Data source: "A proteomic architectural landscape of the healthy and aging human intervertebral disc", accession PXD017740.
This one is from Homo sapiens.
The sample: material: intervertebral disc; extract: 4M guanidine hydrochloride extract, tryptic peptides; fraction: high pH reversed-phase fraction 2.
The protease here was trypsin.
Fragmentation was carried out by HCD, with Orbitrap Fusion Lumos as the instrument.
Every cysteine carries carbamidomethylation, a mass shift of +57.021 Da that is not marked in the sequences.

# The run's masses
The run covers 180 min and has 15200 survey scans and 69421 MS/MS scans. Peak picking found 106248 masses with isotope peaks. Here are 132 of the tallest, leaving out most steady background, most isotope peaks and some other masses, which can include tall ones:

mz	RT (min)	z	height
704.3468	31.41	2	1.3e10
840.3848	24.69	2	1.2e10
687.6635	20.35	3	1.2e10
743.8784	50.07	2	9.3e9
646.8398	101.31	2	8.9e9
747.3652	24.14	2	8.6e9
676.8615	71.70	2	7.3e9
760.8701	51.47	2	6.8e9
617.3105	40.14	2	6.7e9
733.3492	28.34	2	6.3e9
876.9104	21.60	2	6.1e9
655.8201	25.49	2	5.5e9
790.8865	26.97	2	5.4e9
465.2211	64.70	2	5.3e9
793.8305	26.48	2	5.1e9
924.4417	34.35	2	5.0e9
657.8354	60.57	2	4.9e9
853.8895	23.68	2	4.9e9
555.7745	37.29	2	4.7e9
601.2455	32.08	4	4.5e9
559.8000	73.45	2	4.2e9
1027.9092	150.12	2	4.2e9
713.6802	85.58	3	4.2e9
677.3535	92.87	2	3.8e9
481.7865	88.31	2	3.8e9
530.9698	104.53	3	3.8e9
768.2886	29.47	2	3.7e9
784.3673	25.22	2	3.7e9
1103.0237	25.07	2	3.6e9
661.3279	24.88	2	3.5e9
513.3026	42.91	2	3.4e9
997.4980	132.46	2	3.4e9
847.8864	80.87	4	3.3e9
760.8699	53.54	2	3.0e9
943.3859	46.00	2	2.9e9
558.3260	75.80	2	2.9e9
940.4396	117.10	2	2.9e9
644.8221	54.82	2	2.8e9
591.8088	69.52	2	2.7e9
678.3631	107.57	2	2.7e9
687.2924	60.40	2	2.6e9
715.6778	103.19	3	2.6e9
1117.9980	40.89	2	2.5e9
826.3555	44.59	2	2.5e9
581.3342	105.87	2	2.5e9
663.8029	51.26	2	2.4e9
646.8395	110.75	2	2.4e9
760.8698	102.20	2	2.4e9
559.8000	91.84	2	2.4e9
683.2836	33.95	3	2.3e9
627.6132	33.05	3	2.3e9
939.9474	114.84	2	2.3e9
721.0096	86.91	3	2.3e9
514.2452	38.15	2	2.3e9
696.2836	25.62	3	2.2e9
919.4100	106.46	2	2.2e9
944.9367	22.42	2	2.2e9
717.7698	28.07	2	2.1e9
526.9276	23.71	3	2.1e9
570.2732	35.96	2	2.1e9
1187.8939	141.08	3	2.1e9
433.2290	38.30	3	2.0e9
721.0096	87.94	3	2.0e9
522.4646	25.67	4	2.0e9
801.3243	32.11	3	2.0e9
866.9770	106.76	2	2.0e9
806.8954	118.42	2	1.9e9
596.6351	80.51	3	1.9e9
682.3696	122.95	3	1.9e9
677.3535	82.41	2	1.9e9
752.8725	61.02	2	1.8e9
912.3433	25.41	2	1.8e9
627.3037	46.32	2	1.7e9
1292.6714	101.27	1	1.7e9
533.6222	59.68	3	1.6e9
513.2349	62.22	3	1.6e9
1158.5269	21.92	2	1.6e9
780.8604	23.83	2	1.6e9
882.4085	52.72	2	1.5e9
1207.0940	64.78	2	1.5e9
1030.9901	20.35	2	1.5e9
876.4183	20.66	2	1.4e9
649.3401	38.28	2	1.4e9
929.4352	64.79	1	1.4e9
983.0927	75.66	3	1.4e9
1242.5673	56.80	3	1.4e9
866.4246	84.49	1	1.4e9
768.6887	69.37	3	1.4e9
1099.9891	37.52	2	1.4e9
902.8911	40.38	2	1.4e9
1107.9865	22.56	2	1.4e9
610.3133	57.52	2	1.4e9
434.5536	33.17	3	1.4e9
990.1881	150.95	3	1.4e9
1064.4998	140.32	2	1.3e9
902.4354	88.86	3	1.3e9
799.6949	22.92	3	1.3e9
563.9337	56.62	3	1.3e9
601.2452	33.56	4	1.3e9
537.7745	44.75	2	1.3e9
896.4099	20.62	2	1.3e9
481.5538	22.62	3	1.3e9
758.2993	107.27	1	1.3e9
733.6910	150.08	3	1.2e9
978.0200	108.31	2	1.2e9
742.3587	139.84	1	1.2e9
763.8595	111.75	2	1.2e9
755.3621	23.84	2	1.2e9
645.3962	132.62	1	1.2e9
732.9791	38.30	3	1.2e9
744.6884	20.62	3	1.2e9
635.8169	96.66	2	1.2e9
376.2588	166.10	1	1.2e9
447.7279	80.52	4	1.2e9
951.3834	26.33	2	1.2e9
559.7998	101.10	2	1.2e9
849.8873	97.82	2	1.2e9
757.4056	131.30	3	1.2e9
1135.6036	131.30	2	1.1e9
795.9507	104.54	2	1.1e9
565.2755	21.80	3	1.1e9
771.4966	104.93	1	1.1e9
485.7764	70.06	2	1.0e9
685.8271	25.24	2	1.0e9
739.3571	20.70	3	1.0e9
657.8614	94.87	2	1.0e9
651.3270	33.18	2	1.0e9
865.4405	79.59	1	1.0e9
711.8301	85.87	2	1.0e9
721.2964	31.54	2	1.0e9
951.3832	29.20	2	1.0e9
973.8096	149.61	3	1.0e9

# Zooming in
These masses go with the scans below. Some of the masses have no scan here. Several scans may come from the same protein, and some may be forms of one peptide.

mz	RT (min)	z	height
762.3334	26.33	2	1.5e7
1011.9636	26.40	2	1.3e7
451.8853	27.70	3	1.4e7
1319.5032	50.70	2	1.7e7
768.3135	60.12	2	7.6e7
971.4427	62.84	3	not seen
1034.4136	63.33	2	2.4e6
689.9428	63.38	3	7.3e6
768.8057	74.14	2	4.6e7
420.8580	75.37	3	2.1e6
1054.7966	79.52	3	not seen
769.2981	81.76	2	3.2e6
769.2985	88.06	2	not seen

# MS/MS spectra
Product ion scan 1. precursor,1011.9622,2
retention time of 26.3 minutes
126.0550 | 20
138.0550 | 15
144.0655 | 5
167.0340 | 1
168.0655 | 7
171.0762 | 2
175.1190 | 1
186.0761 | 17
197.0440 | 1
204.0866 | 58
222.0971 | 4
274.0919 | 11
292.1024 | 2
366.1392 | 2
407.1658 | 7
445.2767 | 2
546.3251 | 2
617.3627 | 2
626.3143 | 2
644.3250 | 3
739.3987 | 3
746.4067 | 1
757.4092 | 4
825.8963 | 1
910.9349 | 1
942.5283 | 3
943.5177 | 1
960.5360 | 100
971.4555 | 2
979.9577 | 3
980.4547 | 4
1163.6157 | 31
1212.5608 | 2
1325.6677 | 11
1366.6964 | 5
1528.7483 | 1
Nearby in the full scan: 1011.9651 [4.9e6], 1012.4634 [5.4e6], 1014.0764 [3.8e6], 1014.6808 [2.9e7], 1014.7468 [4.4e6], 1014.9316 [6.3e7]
Annotation: 138.0550 is HexNAc fragment oxonium; 144.0655 is HexNAc fragment oxonium; 168.0655 is HexNAc-2H2O oxonium; 186.0761 is HexNAc-H2O oxonium; 204.0866 is HexNAc oxonium; 274.0919 is NeuAc-H2O oxonium; 292.1024 is NeuAc oxonium; 366.1392 is HexHexNAc oxonium; 445.2767 is y4+; 546.3251 is y5+; 617.3627 is y6+; 626.3143 is b6-H2O+; 644.3250 is b6+; 739.3987 is b7-H2O+; 746.4067 is y7+; 757.4092 is b7+; 960.5360 is Y0+; 1163.6157 is Y1+
Sequence: LTEATQLGK plus O-linked sugar of composition HexNAc3Hex1NeuAc1 (+1062.386 Da), site not determined
How sure: probable, 90%
Alternatives: n/a

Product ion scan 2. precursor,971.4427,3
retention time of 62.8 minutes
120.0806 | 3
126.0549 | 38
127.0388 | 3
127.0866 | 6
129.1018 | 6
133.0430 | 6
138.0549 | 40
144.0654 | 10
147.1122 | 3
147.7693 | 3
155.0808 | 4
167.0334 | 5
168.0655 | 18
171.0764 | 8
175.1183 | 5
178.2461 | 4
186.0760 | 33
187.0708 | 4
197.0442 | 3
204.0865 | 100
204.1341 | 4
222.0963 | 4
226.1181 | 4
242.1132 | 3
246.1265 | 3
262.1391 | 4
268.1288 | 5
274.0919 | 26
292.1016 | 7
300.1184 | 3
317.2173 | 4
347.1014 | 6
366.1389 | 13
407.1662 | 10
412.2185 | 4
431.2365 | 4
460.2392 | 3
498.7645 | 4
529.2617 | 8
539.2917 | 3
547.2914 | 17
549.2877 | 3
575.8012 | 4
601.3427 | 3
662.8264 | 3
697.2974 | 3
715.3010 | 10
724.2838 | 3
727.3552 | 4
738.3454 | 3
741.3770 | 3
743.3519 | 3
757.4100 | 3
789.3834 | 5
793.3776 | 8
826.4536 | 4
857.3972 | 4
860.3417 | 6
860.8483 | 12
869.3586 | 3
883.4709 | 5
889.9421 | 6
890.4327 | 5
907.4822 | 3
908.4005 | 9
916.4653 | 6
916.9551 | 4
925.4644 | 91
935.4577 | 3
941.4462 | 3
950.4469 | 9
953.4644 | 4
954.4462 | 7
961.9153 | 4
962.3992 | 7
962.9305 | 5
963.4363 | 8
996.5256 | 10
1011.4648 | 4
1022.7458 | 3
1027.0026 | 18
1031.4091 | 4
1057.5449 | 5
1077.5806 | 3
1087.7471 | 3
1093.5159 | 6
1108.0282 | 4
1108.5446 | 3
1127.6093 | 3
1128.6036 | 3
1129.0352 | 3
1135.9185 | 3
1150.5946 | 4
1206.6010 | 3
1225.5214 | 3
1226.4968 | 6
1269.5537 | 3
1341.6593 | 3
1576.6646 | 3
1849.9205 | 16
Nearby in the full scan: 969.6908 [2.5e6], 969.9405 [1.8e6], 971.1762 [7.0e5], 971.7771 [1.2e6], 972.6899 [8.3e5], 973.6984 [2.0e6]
Annotation: 129.1018 is y1-H2O+; 138.0549 is HexNAc fragment oxonium; 144.0654 is HexNAc fragment oxonium; 147.1122 is y1+; 168.0655 is HexNAc-2H2O oxonium; 186.0760 is HexNAc-H2O oxonium; 204.0865 is HexNAc oxonium; 204.1341 is y2+; 274.0919 is NeuAc-H2O oxonium; 292.1016 is NeuAc oxonium; 317.2173 is y3+; 366.1389 is HexHexNAc oxonium; 757.4100 is b7+; 793.3776 is y7+; 908.4005 is y8+; 925.4644 is Y0++; 1027.0026 is Y1++; 1057.5449 is b10+; 1093.5159 is y10+; 1206.6010 is y11+; 1849.9205 is Y0+
Sequence: LTEATQLGKDSMEELGK + O-linked sugar of composition HexNAc3Hex1NeuAc1 (+1062.386 Da) (site open)
How sure: probable, 90%
Alternatives: n/a

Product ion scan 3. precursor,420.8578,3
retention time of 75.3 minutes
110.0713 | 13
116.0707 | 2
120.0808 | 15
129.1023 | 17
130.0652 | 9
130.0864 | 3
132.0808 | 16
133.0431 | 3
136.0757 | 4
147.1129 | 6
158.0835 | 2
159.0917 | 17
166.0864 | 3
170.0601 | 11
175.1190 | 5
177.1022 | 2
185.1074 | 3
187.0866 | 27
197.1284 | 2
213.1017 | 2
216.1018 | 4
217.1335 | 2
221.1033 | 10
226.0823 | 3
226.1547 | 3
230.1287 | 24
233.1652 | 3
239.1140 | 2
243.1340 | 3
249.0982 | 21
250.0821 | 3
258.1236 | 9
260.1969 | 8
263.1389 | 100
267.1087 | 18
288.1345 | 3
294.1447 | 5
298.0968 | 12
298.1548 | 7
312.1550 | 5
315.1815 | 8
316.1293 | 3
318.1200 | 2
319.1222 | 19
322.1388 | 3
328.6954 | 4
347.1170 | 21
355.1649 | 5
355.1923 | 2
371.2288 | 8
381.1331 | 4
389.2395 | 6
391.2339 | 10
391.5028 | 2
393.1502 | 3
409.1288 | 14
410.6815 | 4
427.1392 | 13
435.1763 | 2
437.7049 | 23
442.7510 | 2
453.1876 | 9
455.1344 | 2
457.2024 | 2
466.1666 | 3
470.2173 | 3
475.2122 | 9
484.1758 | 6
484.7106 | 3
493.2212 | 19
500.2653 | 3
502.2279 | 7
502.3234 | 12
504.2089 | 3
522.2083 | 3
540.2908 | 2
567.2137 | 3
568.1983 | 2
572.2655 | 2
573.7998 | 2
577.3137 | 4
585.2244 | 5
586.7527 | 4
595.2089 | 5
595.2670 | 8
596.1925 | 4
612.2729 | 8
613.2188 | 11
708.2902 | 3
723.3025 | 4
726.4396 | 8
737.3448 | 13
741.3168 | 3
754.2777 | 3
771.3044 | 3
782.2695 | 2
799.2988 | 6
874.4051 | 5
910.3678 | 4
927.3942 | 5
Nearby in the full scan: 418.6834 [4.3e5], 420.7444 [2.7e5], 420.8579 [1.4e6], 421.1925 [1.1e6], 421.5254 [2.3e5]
Annotation: 110.0713 is imm(H); 120.0808 is imm(F); 133.0431 is imm(C(cam)); 159.0917 is imm(W); 166.0864 is y1+; 230.1287 is a2+; 258.1236 is b2+; 263.1389 is y2+; 391.2339 is y3+; 409.1288 is int. EHC-H2O; 427.1392 is int. EHC; 435.1763 is int. WEH-H2O; 437.7049 is y6++; 453.1876 is int. WEH; 475.2122 is int. CWK; 484.1758 is int. HCW; 493.2212 is y7-H2O++; 502.2279 is y7++; 572.2655 is int. CWKP; 577.3137 is y4+; 586.7527 is y8-NH3++; 595.2670 is y8++; 612.2729 is int. HCWK; 613.2188 is int. WEHC; 737.3448 is y5+; 874.4051 is y6+
Sequence: AWEHCWKPF
How sure: secure, 99%
Alternatives: n/a

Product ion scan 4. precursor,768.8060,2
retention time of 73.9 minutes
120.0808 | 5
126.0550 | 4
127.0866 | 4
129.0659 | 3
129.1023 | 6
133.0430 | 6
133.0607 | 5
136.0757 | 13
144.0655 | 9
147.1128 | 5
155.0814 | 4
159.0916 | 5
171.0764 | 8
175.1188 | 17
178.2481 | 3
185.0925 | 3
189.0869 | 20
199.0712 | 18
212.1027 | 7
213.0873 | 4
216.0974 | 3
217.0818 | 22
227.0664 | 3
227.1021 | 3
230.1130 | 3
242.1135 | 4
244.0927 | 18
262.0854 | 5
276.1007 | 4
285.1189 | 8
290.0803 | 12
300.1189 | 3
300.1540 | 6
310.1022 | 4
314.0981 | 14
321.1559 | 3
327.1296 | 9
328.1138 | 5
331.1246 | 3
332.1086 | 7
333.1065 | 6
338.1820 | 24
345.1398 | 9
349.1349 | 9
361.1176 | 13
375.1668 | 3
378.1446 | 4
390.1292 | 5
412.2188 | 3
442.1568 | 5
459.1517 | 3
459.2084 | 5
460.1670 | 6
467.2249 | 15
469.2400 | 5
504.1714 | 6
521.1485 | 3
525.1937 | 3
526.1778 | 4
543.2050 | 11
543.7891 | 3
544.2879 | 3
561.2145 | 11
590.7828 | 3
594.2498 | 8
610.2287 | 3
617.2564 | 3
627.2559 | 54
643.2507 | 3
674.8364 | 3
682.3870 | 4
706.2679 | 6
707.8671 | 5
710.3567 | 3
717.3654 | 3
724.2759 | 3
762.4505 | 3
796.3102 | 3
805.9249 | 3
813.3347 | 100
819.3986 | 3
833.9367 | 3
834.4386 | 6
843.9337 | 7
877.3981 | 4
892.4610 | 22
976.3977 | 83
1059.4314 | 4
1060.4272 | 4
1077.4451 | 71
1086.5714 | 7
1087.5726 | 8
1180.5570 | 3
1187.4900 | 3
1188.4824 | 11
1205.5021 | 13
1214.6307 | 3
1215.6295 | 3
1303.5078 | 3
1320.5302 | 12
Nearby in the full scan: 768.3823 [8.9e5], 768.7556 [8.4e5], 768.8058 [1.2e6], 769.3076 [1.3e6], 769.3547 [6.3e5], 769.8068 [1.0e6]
Annotation: 133.0430 is imm(C(cam)); 136.0757 is imm(Y); 159.0916 is imm(W); 175.1188 is y1+; 189.0869 is a2+; 199.0712 is b2-H2O+; 212.1027 is int. QT-H2O; 216.0974 is int. DQ-CO; 217.0818 is b2+; 230.1130 is int. QT; 244.0927 is int. DQ; 262.0854 is int. CE-CO; 290.0803 is int. CE; 314.0981 is b3-H2O+; 321.1559 is y2-NH3+; 327.1296 is int. TDQ-H2O; 332.1086 is b3+; 338.1820 is y2+; 345.1398 is int. TDQ; 442.1568 is b4-H2O+; 460.1670 is b4+; 467.2249 is y3+; 543.2050 is b5-H2O+; 561.2145 is b5+; 594.2498 is y8-H2O++; 610.2287 is y4-NH3+; 627.2559 is y4+; 706.2679 is b6-H2O+; 724.2759 is b6+; 796.3102 is y5-NH3+; 813.3347 is y5+; 976.3977 is y6+; 1059.4314 is y7-H2O+; 1060.4272 is y7-NH3+; 1077.4451 is y7+; 1187.4900 is y8-H2O+; 1188.4824 is y8-NH3+; 1205.5021 is y8+; 1303.5078 is y9-NH3+; 1320.5302 is y9+
Sequence: N(+0.98)TDQTYWCEYR
How sure: secure, 99%
Alternatives: n/a

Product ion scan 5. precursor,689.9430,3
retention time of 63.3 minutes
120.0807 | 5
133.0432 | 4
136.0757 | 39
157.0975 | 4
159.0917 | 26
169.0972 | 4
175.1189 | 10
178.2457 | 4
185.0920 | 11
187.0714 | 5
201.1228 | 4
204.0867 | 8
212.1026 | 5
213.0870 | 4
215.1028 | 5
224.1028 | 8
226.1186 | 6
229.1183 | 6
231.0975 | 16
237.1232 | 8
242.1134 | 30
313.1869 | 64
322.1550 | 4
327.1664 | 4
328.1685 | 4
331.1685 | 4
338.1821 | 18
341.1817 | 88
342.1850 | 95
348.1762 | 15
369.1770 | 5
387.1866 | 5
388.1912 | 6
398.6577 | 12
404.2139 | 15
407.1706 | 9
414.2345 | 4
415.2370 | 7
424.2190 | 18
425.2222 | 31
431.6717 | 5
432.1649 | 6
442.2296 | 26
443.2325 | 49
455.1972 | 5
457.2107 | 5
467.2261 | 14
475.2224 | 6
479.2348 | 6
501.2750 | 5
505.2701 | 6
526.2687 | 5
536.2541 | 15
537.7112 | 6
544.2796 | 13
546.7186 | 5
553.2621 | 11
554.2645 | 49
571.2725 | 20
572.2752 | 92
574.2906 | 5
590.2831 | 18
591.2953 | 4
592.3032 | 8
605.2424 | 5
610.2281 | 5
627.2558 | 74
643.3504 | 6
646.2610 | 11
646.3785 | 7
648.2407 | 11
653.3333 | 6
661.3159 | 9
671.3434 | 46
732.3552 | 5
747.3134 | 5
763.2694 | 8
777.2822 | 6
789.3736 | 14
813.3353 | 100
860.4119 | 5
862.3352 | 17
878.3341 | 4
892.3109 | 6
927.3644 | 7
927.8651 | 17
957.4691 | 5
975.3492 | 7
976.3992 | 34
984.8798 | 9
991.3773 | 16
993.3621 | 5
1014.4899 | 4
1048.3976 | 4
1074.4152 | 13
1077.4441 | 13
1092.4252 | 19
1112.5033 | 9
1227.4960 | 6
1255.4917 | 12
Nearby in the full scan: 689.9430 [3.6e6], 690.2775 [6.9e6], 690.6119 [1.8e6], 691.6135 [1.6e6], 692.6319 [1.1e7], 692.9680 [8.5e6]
Relative to scan 4, this peptide measures about 531.21 Da heavier. The peaks in common include that scan's y1+, y2+, y3+, y4+, y5+, y6+ and y7+. Moved by the same mass: that scan's b4+ to 991.3773 (b8+ here), b5+ to 1092.4252 (b9+ here), b6+ to 1255.4917 (b10+ here).
Annotation: 133.0432 is imm(C(cam)); 136.0757 is imm(Y); 159.0917 is imm(W); 175.1189 is y1+; 215.1028 is b2+; 338.1821 is y2+; 398.6577 is y5-NH3++; 407.1706 is y5++; 431.6717 is b7++; 432.1649 is int. DCR; 467.2261 is y3+; 537.7112 is b9-H2O++; 546.7186 is b9++; 610.2281 is y4-NH3+; 627.2558 is y4+; 646.2610 is b5+; 747.3134 is b6+; 813.3353 is y5+; 862.3352 is b7+; 927.3644 is y13++; 976.3992 is y6+; 984.8798 is y14++; 991.3773 is b8+; 1074.4152 is b9-H2O+; 1077.4441 is y7+; 1092.4252 is b9+; 1227.4960 is a10+; 1255.4917 is b10+
Sequence: VDCRN(+0.98)TDQ(+0.98)TYWCEYR
How sure: secure, 99%
Alternatives: n/a

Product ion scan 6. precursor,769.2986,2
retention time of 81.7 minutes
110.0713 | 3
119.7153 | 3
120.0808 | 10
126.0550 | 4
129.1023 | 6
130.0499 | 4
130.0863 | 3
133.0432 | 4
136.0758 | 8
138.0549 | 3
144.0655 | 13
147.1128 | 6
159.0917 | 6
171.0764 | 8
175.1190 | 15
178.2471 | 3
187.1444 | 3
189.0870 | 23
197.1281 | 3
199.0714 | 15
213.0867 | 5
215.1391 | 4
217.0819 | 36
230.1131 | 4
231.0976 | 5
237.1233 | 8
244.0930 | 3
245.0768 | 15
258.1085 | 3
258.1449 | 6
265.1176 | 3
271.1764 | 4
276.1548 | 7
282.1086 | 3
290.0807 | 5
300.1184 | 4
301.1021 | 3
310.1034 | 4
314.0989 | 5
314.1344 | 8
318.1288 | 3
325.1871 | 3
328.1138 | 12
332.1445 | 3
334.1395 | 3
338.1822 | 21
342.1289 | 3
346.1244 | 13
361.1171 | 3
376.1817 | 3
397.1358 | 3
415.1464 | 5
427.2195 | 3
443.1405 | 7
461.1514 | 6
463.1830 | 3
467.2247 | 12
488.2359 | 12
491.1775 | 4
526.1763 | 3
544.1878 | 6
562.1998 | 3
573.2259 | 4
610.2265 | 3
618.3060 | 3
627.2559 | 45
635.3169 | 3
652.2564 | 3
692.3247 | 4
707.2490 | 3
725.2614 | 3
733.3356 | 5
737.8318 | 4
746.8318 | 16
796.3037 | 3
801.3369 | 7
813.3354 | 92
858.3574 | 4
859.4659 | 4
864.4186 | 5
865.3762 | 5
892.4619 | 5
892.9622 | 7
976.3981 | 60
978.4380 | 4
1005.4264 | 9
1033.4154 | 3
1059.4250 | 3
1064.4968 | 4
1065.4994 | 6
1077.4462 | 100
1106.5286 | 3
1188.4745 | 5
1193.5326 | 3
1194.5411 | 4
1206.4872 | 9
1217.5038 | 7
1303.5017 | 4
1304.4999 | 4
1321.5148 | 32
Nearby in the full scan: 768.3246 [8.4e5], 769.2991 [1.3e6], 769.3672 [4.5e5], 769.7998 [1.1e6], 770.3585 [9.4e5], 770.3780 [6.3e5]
Compared with scan 4, this peptide measures about 0.99 Da heavier. Shared peaks include that scan's b2+, y1+, y2+, y3+, y4+, y5+, y6+ and y7+. Shifted by that mass: scan 4's b4+ to 461.1514, b5+ to 562.1998, b6+ to 725.2614, y8+ to 1206.4872, y9+ to 1321.5148.
Annotation: 133.0432 is imm(C(cam)); 136.0758 is imm(Y); 159.0917 is imm(W); 175.1190 is y1+; 189.0870 is a2+; 199.0714 is b2-H2O+; 213.0867 is int. Q(+0.98)T-H2O; 217.0819 is b2+; 231.0976 is int. Q(+0.98)T; 237.1233 is int. TY-CO; 245.0768 is int. DQ(+0.98); 265.1176 is int. TY; 290.0807 is int. CE; 314.0989 is b3-H2O+; 328.1138 is int. TDQ(+0.98)-H2O; 338.1822 is y2+; 346.1244 is int. TDQ(+0.98); 443.1405 is b4-H2O+; 461.1514 is b4+; 467.2247 is y3+; 544.1878 is b5-H2O+; 562.1998 is b5+; 610.2265 is y4-NH3+; 627.2559 is y4+; 652.2564 is y9-H2O++; 707.2490 is b6-H2O+; 725.2614 is b6+; 796.3037 is y5-NH3+; 813.3354 is y5+; 976.3981 is y6+; 1077.4462 is y7+; 1188.4745 is y8-H2O+; 1206.4872 is y8+; 1303.5017 is y9-H2O+; 1304.4999 is y9-NH3+; 1321.5148 is y9+
Sequence: N(+0.98)TDQ(+0.98)TYWCEYR
How sure: secure, 99%
Alternatives: n/a

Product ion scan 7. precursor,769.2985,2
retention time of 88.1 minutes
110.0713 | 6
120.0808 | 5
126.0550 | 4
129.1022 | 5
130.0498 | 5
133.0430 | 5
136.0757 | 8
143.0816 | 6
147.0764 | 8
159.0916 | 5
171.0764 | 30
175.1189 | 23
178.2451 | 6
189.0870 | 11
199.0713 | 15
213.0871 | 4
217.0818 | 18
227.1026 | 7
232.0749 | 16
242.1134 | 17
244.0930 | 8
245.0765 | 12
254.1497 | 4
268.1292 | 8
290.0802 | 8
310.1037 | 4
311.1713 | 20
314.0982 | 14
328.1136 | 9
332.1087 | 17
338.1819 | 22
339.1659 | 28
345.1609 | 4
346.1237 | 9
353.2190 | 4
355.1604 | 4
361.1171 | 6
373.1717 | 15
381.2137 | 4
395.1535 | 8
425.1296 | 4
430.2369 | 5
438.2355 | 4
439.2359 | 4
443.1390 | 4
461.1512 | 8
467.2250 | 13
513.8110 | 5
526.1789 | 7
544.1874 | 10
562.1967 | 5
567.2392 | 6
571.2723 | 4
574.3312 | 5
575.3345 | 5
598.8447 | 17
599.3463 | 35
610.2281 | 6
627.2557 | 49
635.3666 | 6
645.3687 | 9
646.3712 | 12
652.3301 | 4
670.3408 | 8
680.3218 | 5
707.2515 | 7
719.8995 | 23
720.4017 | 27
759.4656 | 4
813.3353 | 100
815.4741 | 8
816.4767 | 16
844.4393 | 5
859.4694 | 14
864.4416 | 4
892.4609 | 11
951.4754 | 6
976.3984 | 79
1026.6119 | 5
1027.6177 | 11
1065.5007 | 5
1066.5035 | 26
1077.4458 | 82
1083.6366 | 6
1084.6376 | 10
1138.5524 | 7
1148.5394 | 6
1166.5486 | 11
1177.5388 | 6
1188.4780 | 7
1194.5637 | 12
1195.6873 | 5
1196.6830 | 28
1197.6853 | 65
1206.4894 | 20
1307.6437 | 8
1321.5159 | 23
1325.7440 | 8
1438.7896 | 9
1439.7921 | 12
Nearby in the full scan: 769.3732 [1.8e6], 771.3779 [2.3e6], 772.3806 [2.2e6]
The same precursor as scan 6, but 6 min later. Recurring here: scan 6's y2+, y3+, y4+, y5+, y6+, y7+, y8+ and y9+.
Annotation: 133.0430 is imm(C(cam)); 136.0757 is imm(Y); 159.0916 is imm(W); 175.1189 is y1+; 189.0870 is a2+; 199.0713 is b2-H2O+; 217.0818 is b2+; 245.0765 is int. DQ(+0.98); 290.0802 is int. CE; 314.0982 is b3-H2O+; 328.1136 is int. TDQ(+0.98)-H2O; 332.1087 is b3+; 338.1819 is y2+; 346.1237 is int. TDQ(+0.98); 443.1390 is b4-H2O+; 461.1512 is b4+; 467.2250 is y3+; 544.1874 is b5-H2O+; 562.1967 is b5+; 610.2281 is y4-NH3+; 627.2557 is y4+; 707.2515 is b6-H2O+; 813.3353 is y5+; 976.3984 is y6+; 1077.4458 is y7+; 1188.4780 is y8-H2O+; 1206.4894 is y8+; 1321.5159 is y9+
Sequence: N(+0.98)TDQ(+0.98)TYWCEYR
How sure: secure, 99%
Alternatives: n/a

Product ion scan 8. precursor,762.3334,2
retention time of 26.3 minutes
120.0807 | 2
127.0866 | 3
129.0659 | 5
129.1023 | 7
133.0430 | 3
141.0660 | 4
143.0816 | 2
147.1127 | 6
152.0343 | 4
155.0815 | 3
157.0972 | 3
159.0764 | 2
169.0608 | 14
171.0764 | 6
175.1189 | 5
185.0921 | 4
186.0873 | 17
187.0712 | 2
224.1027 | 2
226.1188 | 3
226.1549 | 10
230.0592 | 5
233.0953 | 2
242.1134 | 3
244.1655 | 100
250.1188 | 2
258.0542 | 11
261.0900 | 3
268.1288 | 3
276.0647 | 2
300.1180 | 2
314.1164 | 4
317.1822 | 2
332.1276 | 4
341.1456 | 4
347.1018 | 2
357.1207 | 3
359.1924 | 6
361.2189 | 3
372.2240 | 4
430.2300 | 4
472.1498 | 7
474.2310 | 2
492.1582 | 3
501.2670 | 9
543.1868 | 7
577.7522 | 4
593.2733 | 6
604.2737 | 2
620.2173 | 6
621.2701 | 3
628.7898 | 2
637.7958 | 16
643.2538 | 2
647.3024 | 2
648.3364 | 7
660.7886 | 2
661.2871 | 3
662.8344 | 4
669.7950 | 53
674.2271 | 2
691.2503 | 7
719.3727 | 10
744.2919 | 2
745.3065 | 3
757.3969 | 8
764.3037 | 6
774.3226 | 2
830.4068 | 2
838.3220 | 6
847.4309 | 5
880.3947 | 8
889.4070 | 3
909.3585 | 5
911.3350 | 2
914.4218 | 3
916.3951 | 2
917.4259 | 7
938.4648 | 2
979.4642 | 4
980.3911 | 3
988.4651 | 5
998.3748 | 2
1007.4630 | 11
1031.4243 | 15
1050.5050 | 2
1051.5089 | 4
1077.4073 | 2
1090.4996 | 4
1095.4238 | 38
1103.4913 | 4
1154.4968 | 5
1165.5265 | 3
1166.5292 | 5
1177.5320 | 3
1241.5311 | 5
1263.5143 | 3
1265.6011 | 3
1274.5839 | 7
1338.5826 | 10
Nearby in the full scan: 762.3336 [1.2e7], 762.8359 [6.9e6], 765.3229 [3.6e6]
Annotation: 120.0807 is imm(F); 129.1023 is y1-H2O+; 133.0430 is imm(C(cam)); 143.0816 is int. AA; 147.1127 is y1+; 157.0972 is int. PS-CO; 159.0764 is int. AD-CO; 169.0608 is b2-NH3+; 185.0921 is int. PS; 186.0873 is b2+; 187.0712 is int. AD; 226.1188 is int. QP; 226.1549 is y2-H2O+; 244.1655 is y2+; 314.1164 is int. PSM(+15.99)-H2O; 332.1276 is int. PSM(+15.99); 359.1924 is y3+; 430.2300 is y4+; 492.1582 is int. PSM(+15.99)C; 501.2670 is y5+; 577.7522 is y10++; 620.2173 is int. PSM(+15.99)CQ; 621.2701 is y11++; 637.7958 is y12-CH4SO++; 648.3364 is y6+; 660.7886 is y12-H2O++; 661.2871 is y12-NH3++; 669.7950 is y12++; 691.2503 is int. PSM(+15.99)CQA; 719.3727 is y7+; 830.4068 is y8-NH3+; 847.4309 is y8+; 1007.4630 is y9+; 1077.4073 is b10-NH3+; 1090.4996 is y10-CH4SO+; 1154.4968 is y10+; 1177.5320 is y11-CH4SO+; 1241.5311 is y11+; 1274.5839 is y12-CH4SO+; 1338.5826 is y12+
Sequence: GQPSM(+15.99)CQAFAADPK
How sure: secure, 99%
Alternatives: n/a

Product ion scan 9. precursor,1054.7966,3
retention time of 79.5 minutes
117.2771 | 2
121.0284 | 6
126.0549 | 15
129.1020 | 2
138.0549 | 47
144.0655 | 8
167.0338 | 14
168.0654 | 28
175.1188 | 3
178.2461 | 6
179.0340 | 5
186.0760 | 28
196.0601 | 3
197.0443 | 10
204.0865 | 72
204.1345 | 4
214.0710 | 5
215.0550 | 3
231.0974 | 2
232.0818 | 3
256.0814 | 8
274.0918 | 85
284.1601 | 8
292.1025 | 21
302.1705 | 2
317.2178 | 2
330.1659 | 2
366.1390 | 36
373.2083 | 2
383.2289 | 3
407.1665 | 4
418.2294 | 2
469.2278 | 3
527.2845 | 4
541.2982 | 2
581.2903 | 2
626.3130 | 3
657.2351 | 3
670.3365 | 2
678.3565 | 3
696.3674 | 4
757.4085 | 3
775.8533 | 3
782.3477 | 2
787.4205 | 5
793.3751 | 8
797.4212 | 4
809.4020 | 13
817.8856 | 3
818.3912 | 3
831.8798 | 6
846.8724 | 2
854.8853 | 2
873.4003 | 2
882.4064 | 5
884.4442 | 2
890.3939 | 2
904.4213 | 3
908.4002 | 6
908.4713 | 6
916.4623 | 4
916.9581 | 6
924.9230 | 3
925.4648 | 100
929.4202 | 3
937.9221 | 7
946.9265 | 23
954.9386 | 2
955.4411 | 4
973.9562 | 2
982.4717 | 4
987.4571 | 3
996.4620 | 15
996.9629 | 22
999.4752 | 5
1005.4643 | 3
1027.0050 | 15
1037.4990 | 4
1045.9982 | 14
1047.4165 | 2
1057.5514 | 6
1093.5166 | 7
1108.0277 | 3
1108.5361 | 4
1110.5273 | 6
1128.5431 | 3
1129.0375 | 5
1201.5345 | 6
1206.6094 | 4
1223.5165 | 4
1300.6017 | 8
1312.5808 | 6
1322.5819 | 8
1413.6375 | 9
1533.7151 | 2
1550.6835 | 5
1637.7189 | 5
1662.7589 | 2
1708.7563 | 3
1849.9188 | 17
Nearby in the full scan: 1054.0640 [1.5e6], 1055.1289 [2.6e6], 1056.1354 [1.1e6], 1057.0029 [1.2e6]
Annotation: 129.1020 is y1-H2O+; 138.0549 is HexNAc fragment oxonium; 144.0655 is HexNAc fragment oxonium; 168.0654 is HexNAc-2H2O oxonium; 186.0760 is HexNAc-H2O oxonium; 204.0865 is HexNAc oxonium; 204.1345 is y2+; 231.0974 is int. TE; 274.0918 is NeuAc-H2O oxonium; 292.1025 is NeuAc oxonium; 317.2178 is y3+; 366.1390 is HexHexNAc oxonium; 626.3130 is b6-H2O+; 657.2351 is HexHexNAcNeuAc oxonium; 757.4085 is b7+; 793.3751 is y7+; 818.3912 is y15++; 890.3939 is y8-H2O+; 908.4002 is y8+; 925.4648 is Y0++; 1027.0050 is Y1++; 1057.5514 is b10+; 1093.5166 is y10+; 1206.6094 is y11+; 1533.7151 is b14+; 1849.9188 is Y0+
Sequence: LTEATQLGKDSMEELGK plus O-linked sugar of composition HexNAc2Hex2NeuAc2 (+1312.455 Da), site not determined
How sure: probable, 90%
Alternatives: n/a

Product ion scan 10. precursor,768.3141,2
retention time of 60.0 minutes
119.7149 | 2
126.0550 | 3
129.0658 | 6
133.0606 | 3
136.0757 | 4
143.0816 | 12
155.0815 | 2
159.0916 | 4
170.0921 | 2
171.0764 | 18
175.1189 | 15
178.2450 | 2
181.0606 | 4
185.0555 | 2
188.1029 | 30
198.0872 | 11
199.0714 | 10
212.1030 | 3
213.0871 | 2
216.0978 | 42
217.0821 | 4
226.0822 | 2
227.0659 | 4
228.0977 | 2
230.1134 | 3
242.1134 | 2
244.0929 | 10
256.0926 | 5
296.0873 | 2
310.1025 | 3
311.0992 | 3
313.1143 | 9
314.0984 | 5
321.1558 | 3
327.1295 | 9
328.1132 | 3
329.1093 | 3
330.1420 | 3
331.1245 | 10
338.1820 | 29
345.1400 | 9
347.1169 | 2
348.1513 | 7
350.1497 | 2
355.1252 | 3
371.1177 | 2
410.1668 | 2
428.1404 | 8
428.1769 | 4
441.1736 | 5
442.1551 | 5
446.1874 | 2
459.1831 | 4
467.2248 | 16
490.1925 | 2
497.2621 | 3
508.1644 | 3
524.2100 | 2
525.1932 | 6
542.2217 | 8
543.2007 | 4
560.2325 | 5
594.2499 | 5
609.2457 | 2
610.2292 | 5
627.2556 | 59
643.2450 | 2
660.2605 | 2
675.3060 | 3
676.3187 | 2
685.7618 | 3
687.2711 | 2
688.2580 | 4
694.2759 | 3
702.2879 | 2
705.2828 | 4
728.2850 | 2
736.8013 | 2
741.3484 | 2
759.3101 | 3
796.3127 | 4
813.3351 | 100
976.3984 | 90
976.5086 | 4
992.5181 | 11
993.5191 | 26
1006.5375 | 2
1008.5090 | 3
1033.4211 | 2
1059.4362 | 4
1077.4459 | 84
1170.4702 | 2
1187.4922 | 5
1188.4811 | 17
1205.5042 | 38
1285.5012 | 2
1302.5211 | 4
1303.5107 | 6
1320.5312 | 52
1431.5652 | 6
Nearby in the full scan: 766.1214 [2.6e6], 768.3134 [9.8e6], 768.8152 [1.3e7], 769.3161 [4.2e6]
Relative to scan 4, the neutral mass is about 0.98 Da lighter. The peaks in common include that scan's y2+, y3+, y4+, y5+, y6+, y7+, y8+ and y9+. Moved by the same mass: that scan's b2+ to 216.0978, b3+ to 331.1245, b4+ to 459.1831, b5+ to 560.2325.
Annotation: 136.0757 is imm(Y); 159.0916 is imm(W); 175.1189 is y1+; 188.1029 is a2+; 198.0872 is b2-H2O+; 199.0714 is b2-NH3+; 212.1030 is int. QT-H2O; 216.0978 is b2+; 217.0821 is int. TD; 230.1134 is int. QT; 244.0929 is int. DQ; 313.1143 is b3-H2O+; 314.0984 is b3-NH3+; 321.1558 is y2-NH3+; 327.1295 is int. TDQ-H2O; 331.1245 is b3+; 338.1820 is y2+; 345.1400 is int. TDQ; 347.1169 is int. WC; 350.1497 is int. YW; 441.1736 is b4-H2O+; 442.1551 is b4-NH3+; 446.1874 is int. TDQT; 459.1831 is b4+; 467.2248 is y3+; 542.2217 is b5-H2O+; 543.2007 is b5-NH3+; 560.2325 is b5+; 594.2499 is y8-H2O++; 609.2457 is y4-H2O+; 610.2292 is y4-NH3+; 627.2556 is y4+; 702.2879 is y10-H2O++; 705.2828 is b6-H2O+; 759.3101 is prec-H2O++; 796.3127 is y5-NH3+; 813.3351 is y5+; 976.3984 is y6+; 1059.4362 is y7-H2O+; 1077.4459 is y7+; 1187.4922 is y8-H2O+; 1188.4811 is y8-NH3+; 1205.5042 is y8+; 1302.5211 is y9-H2O+; 1303.5107 is y9-NH3+; 1320.5312 is y9+
Sequence: NTDQTYWCEYR
How sure: secure, 99%
Alternatives: n/a

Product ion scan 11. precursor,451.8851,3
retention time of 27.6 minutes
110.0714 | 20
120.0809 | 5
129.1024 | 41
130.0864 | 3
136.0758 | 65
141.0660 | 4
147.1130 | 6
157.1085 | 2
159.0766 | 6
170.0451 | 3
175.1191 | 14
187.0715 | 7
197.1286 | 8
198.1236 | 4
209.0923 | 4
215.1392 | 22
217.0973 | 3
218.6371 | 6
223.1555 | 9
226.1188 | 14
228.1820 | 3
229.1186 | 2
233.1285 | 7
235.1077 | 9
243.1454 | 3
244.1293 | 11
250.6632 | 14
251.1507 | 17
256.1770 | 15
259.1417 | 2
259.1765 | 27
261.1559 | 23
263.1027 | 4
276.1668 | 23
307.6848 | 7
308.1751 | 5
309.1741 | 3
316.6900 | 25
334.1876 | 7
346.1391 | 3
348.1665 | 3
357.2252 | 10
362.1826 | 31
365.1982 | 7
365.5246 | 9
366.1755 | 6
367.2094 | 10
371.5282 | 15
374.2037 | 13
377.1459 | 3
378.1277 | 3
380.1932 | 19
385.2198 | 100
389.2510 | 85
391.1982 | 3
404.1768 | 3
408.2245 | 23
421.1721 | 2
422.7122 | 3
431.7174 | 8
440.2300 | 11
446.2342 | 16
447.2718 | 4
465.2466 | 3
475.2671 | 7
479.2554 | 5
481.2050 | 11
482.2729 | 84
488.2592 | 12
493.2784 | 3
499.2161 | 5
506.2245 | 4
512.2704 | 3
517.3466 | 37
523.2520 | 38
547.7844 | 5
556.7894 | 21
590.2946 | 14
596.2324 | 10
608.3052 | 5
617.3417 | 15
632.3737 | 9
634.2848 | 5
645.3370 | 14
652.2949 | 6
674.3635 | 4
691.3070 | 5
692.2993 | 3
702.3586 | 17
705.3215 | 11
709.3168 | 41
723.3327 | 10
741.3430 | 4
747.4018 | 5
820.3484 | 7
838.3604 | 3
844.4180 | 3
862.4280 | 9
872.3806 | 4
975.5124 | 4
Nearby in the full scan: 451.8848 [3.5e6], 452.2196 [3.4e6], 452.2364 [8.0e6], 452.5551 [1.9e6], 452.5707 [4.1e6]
Annotation: no ion series assigned
Sequence: no reliable match

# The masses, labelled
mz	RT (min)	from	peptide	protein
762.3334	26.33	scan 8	GQPSM(+15.99)CQAFAADPK	FGFBP2
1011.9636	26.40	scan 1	LTEATQLGK and O-linked sugar of composition HexNAc3Hex1NeuAc1 (+1062.386 Da), position not fixed by the fragments	FGFBP2
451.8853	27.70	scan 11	unknown	-
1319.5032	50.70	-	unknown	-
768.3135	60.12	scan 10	NTDQTYWCEYR	FGFBP2
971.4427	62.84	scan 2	LTEATQLGKDSMEELGK with O-linked sugar of composition HexNAc3Hex1NeuAc1 (+1062.386 Da); the site is not settled	FGFBP2
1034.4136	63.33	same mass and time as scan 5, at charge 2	VDCRN(+0.98)TDQ(+0.98)TYWCEYR	FGFBP2
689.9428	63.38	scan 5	VDCRN(+0.98)TDQ(+0.98)TYWCEYR	FGFBP2
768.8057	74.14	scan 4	N(+0.98)TDQTYWCEYR	FGFBP2
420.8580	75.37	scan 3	AWEHCWKPF	FGFBP2
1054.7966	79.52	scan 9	LTEATQLGKDSMEELGK, carrying O-linked sugar of composition HexNAc2Hex2NeuAc2 (+1312.455 Da) at an undetermined site	FGFBP2
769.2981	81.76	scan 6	N(+0.98)TDQ(+0.98)TYWCEYR	FGFBP2
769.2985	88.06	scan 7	N(+0.98)TDQ(+0.98)TYWCEYR	FGFBP2

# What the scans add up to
- Scans 1, 2, 3, 4, 5, 6, 7, 8, 9 and 10: 6 peptides of Fibroblast growth factor-binding protein 2 (FGFBP2, Q9BYJ0). These scans cover residues 61-89, 158-174 and 202-210 of its 223 residues.